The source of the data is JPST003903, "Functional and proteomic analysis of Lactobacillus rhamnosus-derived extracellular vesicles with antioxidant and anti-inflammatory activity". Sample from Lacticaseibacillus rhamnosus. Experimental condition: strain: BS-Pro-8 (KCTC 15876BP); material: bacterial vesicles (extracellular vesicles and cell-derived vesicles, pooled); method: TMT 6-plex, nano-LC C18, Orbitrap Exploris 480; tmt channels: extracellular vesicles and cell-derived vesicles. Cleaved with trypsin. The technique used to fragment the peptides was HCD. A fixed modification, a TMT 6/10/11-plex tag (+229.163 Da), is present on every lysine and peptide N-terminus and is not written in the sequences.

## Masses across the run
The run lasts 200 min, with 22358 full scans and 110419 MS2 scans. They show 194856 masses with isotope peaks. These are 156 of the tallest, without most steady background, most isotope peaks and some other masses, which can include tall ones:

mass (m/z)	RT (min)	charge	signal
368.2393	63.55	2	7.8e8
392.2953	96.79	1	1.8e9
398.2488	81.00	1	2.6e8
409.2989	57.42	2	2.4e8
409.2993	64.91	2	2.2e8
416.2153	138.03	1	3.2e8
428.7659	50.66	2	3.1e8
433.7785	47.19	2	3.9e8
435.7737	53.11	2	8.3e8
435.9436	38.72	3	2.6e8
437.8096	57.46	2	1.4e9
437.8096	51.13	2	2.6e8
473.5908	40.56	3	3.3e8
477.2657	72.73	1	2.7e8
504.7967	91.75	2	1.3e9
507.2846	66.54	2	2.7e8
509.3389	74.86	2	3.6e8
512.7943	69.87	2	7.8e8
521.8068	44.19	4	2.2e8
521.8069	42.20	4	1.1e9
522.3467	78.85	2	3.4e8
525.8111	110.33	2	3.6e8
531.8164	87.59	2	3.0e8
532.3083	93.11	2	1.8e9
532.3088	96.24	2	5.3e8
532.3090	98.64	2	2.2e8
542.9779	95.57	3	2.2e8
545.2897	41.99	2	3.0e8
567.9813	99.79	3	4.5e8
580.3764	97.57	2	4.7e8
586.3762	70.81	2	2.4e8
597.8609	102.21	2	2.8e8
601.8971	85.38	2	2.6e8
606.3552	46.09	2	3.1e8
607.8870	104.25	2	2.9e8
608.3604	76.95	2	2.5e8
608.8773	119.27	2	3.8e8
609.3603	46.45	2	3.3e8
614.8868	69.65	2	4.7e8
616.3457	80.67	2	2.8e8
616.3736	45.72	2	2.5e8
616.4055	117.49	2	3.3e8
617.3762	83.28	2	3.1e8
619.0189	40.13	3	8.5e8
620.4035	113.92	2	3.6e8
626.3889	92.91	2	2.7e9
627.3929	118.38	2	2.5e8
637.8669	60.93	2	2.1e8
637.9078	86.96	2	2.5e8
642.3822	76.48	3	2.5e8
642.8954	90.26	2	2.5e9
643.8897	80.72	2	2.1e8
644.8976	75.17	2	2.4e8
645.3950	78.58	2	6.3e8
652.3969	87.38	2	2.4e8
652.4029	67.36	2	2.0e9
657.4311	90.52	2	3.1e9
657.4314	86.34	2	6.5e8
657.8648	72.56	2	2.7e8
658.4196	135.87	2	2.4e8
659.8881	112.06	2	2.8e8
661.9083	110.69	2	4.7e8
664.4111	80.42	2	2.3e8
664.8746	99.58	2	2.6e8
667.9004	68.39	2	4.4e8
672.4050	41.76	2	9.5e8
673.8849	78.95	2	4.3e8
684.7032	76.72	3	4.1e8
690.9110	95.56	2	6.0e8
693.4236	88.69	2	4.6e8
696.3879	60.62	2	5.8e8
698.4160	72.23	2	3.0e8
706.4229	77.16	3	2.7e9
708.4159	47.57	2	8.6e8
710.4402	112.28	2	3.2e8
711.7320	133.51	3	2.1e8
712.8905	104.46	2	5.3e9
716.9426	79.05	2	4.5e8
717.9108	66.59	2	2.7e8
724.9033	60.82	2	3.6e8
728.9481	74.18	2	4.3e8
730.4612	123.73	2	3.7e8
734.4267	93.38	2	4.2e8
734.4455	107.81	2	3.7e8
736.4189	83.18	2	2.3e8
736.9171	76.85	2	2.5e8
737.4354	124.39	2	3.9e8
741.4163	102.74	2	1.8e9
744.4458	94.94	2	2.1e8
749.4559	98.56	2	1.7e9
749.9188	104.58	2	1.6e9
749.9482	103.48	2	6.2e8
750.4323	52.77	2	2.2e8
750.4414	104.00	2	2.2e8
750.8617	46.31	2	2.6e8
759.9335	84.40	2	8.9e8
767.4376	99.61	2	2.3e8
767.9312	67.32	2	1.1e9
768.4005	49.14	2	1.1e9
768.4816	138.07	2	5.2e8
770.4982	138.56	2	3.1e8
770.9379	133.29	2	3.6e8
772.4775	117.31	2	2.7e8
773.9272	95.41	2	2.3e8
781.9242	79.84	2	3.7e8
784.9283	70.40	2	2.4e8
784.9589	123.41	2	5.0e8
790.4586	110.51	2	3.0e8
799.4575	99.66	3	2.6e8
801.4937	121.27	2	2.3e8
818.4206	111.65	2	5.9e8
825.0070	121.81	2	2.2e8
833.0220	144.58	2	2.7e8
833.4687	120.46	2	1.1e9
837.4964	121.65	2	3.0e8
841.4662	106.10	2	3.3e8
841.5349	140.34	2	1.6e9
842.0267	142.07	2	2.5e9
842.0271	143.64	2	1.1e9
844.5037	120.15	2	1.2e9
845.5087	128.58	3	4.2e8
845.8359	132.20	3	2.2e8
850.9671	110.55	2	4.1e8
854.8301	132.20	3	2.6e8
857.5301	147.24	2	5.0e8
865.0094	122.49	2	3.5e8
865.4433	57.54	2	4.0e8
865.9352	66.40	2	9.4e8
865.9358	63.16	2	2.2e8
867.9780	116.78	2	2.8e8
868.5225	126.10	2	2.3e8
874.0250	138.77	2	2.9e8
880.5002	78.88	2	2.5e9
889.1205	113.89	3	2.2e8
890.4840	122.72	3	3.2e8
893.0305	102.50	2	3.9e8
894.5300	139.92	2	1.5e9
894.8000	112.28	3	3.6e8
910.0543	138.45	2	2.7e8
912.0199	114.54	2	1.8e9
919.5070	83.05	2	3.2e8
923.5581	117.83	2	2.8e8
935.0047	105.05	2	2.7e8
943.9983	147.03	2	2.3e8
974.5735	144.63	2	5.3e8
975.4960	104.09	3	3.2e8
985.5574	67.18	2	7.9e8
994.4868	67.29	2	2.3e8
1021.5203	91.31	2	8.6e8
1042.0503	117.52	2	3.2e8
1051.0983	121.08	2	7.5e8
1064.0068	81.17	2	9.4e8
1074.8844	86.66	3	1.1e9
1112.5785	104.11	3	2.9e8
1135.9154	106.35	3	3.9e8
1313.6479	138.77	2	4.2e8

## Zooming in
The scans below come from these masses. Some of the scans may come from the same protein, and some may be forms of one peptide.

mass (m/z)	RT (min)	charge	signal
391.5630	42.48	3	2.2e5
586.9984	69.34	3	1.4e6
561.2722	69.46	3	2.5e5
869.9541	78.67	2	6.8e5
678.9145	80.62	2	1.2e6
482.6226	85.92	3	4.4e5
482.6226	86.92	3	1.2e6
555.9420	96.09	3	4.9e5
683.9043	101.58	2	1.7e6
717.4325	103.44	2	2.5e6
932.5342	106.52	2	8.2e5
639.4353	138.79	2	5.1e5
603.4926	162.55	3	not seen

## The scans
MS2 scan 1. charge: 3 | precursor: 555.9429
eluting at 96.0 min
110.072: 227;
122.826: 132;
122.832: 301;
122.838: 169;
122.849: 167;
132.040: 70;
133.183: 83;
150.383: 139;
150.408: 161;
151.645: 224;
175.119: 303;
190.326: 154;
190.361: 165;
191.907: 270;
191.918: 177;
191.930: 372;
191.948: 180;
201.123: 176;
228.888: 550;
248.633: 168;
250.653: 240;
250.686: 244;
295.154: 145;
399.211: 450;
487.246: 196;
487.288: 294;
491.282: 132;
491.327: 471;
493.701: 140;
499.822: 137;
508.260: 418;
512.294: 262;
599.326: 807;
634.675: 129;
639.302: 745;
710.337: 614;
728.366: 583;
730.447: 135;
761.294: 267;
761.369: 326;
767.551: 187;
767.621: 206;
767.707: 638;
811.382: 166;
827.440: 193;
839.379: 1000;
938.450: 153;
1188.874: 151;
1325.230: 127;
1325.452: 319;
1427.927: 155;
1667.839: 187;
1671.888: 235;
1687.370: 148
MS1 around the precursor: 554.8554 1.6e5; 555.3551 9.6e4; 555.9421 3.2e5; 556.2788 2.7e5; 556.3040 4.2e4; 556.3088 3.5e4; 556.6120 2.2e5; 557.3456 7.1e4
Potential peptides:
  DYMAEVESISHR | high
From: Diacylglycerol kinase (BWR10_04950, A0A179XVR9)
Peak identities: 110.072: immonium H; 175.119: y1; 295.154: y2-17; 399.211: y3; 508.260: b2; 512.294: y4; 599.326: y5; 639.302: b3; 710.337: b4; 728.366: y6; 811.382: a5; 827.440: y7; 839.379: b5; 938.450: b6

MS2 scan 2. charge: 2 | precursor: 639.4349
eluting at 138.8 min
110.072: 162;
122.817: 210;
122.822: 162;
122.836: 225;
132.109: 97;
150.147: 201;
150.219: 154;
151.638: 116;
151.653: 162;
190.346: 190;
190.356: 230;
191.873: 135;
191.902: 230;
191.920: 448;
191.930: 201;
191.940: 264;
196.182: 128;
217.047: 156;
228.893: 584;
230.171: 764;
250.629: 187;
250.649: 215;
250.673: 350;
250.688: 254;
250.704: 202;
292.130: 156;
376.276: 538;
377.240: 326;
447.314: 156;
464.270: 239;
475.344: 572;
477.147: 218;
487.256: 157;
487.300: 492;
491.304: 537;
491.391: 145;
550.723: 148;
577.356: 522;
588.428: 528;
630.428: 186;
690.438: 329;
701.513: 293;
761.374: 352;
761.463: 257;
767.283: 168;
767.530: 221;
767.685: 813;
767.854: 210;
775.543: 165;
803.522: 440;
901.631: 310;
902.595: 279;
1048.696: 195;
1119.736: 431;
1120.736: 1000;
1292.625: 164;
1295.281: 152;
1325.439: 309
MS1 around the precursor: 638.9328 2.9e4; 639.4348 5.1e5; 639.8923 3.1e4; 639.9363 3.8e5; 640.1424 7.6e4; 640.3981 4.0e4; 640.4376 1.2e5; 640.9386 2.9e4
Potential peptides:
  FSLIIVK | high
From: Diacylglycerol kinase (BWR10_04950, A0A179XVR9)
Peak identities: 230.171: whole tag; 376.276: y1; 377.240: b1; 464.270: b2; 475.344: y2; 577.356: b3; 588.428: y3; 630.428: p-18^2; 690.438: b4; 701.513: y4; 803.522: b5; 901.631: y6; 902.595: b6

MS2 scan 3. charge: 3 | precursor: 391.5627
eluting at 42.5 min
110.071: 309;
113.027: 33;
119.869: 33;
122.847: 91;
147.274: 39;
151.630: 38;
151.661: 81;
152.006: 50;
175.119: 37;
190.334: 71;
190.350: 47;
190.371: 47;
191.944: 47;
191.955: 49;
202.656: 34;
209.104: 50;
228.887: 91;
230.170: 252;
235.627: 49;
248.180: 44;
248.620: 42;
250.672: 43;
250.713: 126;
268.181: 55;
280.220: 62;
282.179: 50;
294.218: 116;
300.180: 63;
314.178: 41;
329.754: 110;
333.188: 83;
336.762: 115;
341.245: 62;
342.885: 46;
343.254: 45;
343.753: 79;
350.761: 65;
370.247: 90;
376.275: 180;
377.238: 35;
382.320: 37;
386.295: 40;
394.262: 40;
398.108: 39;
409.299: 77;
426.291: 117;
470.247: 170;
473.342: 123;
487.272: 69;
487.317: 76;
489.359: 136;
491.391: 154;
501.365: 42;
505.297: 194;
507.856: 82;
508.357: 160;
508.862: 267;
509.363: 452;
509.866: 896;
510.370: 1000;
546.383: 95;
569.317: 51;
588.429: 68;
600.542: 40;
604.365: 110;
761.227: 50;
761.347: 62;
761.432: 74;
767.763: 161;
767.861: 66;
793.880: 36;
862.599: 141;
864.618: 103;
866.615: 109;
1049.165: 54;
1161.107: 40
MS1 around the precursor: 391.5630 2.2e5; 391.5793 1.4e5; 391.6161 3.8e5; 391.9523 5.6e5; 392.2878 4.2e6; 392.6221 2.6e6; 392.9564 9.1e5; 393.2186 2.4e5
Potential peptides:
  FQVVHASR | fairly high
From: DUF4867 domain-containing protein (CYJ91_09550, A0AAP8LVK8)
Peak identities: 110.071: immonium H; 175.119: y1; 230.170: whole tag; 235.627: y4^2; 333.188: y3; 377.238: b1; 470.247: y4; 505.297: b2; 569.317: y5; 604.365: b3

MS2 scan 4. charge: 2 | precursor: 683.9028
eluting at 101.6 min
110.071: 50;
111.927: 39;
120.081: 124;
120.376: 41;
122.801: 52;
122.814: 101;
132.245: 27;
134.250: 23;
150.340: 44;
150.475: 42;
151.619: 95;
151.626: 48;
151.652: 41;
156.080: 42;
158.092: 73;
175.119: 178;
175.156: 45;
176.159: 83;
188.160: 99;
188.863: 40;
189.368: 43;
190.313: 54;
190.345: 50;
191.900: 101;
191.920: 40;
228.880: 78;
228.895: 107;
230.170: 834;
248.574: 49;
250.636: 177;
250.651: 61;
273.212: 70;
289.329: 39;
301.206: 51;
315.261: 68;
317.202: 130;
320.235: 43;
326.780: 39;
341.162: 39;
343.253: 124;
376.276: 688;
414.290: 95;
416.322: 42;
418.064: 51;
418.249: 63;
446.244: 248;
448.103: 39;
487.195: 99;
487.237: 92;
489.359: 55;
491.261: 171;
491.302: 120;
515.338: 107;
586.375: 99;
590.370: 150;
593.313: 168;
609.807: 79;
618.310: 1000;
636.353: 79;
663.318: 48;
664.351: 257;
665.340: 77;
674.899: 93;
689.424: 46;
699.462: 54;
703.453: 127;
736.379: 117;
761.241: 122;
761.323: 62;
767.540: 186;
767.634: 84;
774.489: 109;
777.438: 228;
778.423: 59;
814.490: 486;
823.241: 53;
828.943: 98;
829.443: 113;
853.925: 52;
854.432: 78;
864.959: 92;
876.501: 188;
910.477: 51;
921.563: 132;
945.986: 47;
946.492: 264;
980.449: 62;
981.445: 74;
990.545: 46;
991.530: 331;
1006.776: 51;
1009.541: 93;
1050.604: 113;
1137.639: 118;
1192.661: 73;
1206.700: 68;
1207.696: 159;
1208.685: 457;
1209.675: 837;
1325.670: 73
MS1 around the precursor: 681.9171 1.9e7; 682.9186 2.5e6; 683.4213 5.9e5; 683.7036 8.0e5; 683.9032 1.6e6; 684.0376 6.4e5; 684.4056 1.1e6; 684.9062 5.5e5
Potential peptides:
  SEFALVDK | high
From: TetR/AcrR family transcriptional regulator (E6L36_14320, A0A508YIV9)
Peak identities: 120.081: immonium F; 230.170: whole tag; 317.202: b1; 376.276: y1; 418.249: a2; 446.244: b2; 491.302: y2; 590.370: y3; 593.313: b3; 636.353: a4; 664.351: b4; 674.899: p-18^2; 703.453: y4; 774.489: y5; 777.438: b5; 876.501: b6; 921.563: y6; 991.530: b7; 1050.604: y7
Another precursor seems to contribute: LATALDVRDEASGQAFR, charge 3, m/z 683.70; its peaks: 175.119: y1; 414.290: b2; 515.338: b3; 586.375: b4; 665.340: y6; 699.462: b5; 814.490: b6

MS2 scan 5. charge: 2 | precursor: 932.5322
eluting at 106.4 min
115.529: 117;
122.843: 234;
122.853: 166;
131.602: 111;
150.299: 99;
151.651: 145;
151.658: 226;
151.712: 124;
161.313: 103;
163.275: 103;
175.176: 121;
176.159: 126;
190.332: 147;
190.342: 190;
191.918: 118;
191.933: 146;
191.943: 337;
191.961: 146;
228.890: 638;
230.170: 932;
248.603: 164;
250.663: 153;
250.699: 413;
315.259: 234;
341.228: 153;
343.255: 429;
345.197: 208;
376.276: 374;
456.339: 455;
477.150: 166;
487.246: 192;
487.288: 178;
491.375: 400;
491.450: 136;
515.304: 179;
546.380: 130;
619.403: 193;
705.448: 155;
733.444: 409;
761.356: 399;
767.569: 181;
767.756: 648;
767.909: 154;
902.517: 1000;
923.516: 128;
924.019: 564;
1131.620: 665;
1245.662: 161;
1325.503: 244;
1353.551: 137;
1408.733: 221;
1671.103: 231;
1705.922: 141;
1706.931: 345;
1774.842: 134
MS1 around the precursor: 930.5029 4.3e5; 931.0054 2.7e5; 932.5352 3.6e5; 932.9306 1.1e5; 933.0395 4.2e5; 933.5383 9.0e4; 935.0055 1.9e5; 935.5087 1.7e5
Potential peptides:
  LIYNPTSGNEGLK | high
From: Diacylglycerol kinase (BWR10_04950, A0A179XVR9)
Peak identities: 230.170: whole tag; 315.259: a1; 343.255: b1; 376.276: y1; 456.339: b2; 546.380: y3; 619.403: b3; 705.448: a4; 733.444: b4; 924.019: p-17^2; 1131.620: y9; 1245.662: y10; 1408.733: y11

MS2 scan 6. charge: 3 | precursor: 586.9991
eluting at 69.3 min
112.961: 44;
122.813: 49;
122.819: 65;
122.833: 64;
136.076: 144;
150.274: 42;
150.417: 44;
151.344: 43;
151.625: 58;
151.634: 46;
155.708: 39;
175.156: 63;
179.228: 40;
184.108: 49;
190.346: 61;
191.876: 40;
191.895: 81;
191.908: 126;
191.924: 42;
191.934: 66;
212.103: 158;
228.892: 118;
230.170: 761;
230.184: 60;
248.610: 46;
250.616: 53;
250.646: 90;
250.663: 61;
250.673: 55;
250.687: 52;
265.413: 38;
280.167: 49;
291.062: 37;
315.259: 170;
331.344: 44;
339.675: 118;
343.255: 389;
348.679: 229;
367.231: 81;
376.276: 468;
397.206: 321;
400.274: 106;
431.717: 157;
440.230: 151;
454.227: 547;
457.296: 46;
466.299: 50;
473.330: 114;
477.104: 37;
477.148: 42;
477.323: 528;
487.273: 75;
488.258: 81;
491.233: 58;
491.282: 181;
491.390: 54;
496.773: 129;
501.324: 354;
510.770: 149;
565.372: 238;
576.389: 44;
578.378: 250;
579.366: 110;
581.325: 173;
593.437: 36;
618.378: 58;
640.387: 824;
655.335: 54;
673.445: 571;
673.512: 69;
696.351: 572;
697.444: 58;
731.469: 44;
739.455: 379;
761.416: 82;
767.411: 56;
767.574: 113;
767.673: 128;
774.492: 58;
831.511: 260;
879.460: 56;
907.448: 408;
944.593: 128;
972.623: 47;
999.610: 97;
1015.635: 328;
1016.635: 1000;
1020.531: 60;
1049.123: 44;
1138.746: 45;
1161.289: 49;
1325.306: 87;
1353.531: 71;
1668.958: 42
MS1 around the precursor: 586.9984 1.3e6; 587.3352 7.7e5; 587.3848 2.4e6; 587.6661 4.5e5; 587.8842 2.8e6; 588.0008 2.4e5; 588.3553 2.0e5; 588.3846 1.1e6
Potential peptides:
  HVDDPNIVYTK | high
From: Diacylglycerol kinase (BWR10_04950, A0A179XVR9)
Peak identities: 136.076: immonium Y; 230.170: whole tag; 339.675: b4-18^2; 348.679: b4^2; 367.231: b1; 376.276: y1; 397.206: b5^2; 454.227: b6^2; 466.299: b2; 477.323: y2; 510.770: b7^2; 581.325: b3; 640.387: y3; 696.351: b4; 739.455: y4; 907.448: b6; 1020.531: b7

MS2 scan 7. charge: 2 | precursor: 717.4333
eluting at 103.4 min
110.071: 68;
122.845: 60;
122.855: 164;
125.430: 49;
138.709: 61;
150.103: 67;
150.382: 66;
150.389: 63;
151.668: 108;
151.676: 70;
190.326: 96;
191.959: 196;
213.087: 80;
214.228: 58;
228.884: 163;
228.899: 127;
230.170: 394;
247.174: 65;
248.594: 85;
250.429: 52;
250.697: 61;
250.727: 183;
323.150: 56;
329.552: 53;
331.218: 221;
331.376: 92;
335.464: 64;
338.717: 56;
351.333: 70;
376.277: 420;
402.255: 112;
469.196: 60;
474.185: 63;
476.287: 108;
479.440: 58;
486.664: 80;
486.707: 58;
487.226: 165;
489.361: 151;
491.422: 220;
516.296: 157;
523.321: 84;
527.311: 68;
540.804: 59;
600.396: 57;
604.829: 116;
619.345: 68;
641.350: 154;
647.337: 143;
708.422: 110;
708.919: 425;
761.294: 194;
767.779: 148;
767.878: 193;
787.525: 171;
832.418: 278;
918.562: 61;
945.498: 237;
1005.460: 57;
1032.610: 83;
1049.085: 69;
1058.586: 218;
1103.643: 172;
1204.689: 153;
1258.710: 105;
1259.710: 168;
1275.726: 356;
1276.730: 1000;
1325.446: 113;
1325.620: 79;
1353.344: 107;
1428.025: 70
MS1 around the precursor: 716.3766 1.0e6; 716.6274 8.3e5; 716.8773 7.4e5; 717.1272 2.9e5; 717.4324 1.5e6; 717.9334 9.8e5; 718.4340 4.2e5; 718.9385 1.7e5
Potential peptides:
  TANMANLLK | high
From: Diacylglycerol kinase (BWR10_04950, A0A179XVR9)
Peak identities: 230.170: whole tag; 331.218: b1; 376.277: y1; 402.255: b2; 489.361: y2; 516.296: b3; 619.345: a4; 647.337: b4; 708.422: p-18^2; 708.919: p-17^2; 787.525: y5; 832.418: b6; 918.562: y6; 945.498: b7; 1032.610: y7; 1058.586: b8; 1103.643: y8

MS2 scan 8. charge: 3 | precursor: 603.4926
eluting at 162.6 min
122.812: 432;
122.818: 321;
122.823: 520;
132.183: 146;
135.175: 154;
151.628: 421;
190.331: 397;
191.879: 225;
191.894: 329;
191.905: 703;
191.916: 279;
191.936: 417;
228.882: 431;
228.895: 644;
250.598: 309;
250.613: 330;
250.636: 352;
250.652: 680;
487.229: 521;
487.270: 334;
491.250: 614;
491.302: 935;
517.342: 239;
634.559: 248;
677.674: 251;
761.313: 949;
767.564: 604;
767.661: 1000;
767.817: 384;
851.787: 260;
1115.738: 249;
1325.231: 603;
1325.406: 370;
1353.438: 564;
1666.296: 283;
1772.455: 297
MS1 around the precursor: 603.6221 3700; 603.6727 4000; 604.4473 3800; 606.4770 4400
Potential peptides: no peptide assigned

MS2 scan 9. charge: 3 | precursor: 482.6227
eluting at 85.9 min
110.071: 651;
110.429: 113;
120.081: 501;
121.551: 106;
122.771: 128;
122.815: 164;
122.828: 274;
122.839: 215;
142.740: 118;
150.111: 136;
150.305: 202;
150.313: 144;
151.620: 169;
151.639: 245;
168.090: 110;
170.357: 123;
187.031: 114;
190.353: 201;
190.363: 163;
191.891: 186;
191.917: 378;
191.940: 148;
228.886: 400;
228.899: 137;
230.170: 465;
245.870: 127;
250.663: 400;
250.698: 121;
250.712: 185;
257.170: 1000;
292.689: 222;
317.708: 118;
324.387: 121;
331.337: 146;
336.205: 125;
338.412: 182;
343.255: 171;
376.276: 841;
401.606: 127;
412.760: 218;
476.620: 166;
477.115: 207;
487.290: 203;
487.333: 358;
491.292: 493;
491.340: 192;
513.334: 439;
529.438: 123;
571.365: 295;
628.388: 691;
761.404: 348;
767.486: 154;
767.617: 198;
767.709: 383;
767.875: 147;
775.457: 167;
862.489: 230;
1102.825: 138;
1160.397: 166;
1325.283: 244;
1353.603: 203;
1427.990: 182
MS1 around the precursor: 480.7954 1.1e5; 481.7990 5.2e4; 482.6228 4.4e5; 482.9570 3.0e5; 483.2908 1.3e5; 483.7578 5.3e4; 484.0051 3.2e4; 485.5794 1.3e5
Potential peptides:
  LIDGFSAHK | high
From: Acid-resistance membrane protein (CYJ91_09640, A0AAP8J0R8)
Peak identities: 110.071: immonium H; 120.081: immonium F; 230.170: whole tag; 257.170: y2^2; 292.689: y3^2; 336.205: y4^2; 343.255: b1; 376.276: y1; 476.620: p-18^3; 513.334: y2; 571.365: b3; 628.388: b4; 775.457: b5; 862.489: b6

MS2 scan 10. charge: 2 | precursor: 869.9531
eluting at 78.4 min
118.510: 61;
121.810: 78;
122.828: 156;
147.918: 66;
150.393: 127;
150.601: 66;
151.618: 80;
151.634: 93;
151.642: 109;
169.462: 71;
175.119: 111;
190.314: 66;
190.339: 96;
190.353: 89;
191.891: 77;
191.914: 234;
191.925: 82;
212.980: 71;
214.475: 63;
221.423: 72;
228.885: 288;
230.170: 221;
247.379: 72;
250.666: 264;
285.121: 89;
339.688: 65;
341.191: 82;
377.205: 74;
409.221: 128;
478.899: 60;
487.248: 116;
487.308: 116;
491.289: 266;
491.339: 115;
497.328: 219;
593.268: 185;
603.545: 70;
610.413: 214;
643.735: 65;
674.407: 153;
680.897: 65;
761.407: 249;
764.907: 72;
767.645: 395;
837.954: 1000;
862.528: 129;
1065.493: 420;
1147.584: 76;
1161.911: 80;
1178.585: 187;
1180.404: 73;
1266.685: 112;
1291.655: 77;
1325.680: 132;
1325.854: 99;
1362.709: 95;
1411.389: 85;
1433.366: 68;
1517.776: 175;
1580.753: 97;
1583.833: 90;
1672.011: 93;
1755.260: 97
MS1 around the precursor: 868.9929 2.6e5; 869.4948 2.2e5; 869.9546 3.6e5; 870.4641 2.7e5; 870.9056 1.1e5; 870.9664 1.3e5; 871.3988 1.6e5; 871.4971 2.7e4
Potential peptides:
  M[Oxidation]AIIPAGTTNDYAR | fairly high
From: Diacylglycerol kinase (BWR10_04950, A0A179XVR9)
Peak identities: 175.119: y1; 230.170: whole tag; 377.205: b1; 409.221: y3; 497.328: b3-64; 610.413: b4-64; 674.407: b4; 837.954: p-64^2; 1065.493: y10; 1178.585: y11; 1266.685: b11-64; 1291.655: y12; 1362.709: y13

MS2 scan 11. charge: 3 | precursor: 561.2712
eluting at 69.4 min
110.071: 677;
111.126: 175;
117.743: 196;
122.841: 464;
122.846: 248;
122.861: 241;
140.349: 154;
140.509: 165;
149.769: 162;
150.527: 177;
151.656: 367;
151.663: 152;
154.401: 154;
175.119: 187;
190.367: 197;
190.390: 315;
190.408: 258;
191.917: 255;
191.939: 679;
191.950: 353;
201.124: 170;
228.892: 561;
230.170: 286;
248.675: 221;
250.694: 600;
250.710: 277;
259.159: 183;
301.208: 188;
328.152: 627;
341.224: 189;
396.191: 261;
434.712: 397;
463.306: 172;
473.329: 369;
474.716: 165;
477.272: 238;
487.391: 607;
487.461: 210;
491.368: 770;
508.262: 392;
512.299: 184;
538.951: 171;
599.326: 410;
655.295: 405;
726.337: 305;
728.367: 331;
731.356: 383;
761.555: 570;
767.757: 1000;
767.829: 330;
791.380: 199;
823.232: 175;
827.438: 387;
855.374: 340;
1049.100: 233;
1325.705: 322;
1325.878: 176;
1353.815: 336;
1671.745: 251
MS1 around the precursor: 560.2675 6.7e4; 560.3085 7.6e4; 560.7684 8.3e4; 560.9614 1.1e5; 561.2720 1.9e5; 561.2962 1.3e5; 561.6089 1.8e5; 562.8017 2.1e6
Compared with scan 1, the neutral mass is about 15.98 Da heavier. Shared peaks include scan 1's b2, y1, y4, y5, y6 and y7. Moved by the same mass: scan 1's b3 to 655.295, b4 to 726.337, b5 to 855.374.
Potential peptides:
  DYM[Oxidation]AEVESISHR | high
From: Diacylglycerol kinase (BWR10_04950, A0A179XVR9)
Peak identities: 110.071: immonium H; 175.119: y1; 230.170: whole tag; 508.262: b2; 512.299: y4; 599.326: y5; 655.295: b3; 726.337: b4; 728.367: y6; 791.380: b5-64; 827.438: y7; 855.374: b5

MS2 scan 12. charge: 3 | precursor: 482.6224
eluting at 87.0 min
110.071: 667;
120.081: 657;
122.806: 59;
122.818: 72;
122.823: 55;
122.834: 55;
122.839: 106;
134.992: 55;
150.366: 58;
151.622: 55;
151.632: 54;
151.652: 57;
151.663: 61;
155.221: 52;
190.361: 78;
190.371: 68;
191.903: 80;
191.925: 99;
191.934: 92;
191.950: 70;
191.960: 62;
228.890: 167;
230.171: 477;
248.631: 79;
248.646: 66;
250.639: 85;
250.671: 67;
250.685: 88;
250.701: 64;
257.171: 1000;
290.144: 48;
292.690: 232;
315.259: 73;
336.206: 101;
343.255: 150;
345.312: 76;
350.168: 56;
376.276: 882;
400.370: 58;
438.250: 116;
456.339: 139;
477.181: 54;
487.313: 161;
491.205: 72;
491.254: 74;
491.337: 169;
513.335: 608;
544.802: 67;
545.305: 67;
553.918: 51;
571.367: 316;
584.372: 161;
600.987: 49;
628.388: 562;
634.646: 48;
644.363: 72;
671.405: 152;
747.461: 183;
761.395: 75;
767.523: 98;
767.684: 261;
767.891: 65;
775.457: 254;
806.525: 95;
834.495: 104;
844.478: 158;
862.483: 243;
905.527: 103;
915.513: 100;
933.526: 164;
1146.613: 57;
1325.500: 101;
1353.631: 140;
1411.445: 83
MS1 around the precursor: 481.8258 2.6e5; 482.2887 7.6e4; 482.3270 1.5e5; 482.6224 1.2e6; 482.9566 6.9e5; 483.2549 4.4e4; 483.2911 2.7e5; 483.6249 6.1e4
The same precursor as scan 9. Shared peaks include that scan's b4, b5, b6, y1, y2, y2^2, y3^2 and y4^2.
Potential peptides:
  LIDGFSAHK | high
From: Acid-resistance membrane protein (CYJ91_09640, A0AAP8J0R8)
Peak identities: 110.071: immonium H; 120.081: immonium F; 230.171: whole tag; 257.171: y2^2; 292.690: y3^2; 315.259: a1; 336.206: y4^2; 343.255: b1; 376.276: y1; 438.250: y6^2; 456.339: b2; 513.335: y2; 571.367: b3; 584.372: y3; 628.388: b4; 671.405: y4; 747.461: a5; 775.457: b5; 834.495: a6; 844.478: b6-18; 862.483: b6; 905.527: a7; 915.513: b7-18; 933.526: b7

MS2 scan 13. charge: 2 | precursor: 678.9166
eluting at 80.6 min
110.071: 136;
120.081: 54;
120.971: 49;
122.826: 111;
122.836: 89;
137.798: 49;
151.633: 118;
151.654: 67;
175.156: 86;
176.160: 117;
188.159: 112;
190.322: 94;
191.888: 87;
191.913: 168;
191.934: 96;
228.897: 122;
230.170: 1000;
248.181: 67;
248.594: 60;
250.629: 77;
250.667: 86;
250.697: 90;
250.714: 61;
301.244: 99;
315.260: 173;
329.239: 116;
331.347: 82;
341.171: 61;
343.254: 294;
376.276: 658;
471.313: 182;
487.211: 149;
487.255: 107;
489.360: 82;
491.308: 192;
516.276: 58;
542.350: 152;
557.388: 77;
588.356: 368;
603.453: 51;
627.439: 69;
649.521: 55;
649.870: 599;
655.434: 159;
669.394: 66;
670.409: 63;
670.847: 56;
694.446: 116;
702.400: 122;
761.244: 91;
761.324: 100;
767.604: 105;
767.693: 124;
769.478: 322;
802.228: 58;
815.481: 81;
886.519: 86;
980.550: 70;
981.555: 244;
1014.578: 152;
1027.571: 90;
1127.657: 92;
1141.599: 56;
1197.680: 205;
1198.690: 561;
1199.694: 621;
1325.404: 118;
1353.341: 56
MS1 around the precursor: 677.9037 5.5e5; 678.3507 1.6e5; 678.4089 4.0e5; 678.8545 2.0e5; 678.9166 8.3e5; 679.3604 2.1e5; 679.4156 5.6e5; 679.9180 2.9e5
Potential peptides:
  IQALNPDK | high
From: DUF4867 domain-containing protein (CYJ91_09550, A0AAP8LVK8)
Peak identities: 230.170: whole tag; 315.260: a1; 343.254: b1; 376.276: y1; 471.313: b2; 542.350: b3; 588.356: y3; 627.439: a4; 655.434: b4; 670.409: p-17^2; 702.400: y4; 769.478: b5; 815.481: y5; 886.519: y6; 981.555: b7; 1014.578: y7

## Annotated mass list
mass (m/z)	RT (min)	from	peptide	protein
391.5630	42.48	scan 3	FQVVHASR	DUF4867 domain-containing protein (A0AAP8LVK8)
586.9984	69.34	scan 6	HVDDPNIVYTK	Diacylglycerol kinase (A0A179XVR9)
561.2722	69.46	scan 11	DYM[Oxidation]AEVESISHR	Diacylglycerol kinase (A0A179XVR9)
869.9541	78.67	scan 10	M[Oxidation]AIIPAGTTNDYAR	Diacylglycerol kinase (A0A179XVR9)
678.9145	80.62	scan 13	IQALNPDK	DUF4867 domain-containing protein (A0AAP8LVK8)
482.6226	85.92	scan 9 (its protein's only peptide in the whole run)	LIDGFSAHK	Acid-resistance membrane protein (A0AAP8J0R8) (rests on one peptide)
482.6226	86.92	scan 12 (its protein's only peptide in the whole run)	LIDGFSAHK	Acid-resistance membrane protein (A0AAP8J0R8) (rests on one peptide)
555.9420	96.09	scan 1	DYMAEVESISHR	Diacylglycerol kinase (A0A179XVR9)
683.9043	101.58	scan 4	SEFALVDK	TetR/AcrR family transcriptional regulator (A0A508YIV9)
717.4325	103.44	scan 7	TANMANLLK	Diacylglycerol kinase (A0A179XVR9)
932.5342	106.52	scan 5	LIYNPTSGNEGLK	Diacylglycerol kinase (A0A179XVR9)
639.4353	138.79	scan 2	FSLIIVK	Diacylglycerol kinase (A0A179XVR9)
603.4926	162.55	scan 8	unknown	-

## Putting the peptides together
- Scans 1, 2, 5, 6, 7, 10 and 11: 6 peptides of Diacylglycerol kinase (BWR10_04950, A0A179XVR9). These scans cover residues 7-19, 88-101, 221-236, 247-257 and 317-328 of its 344 residues.
- Scans 3 and 13: 2 peptides of DUF4867 domain-containing protein (CYJ91_09550, A0AAP8LVK8). These scans cover residues 7-14 and 196-203 of its 226 residues.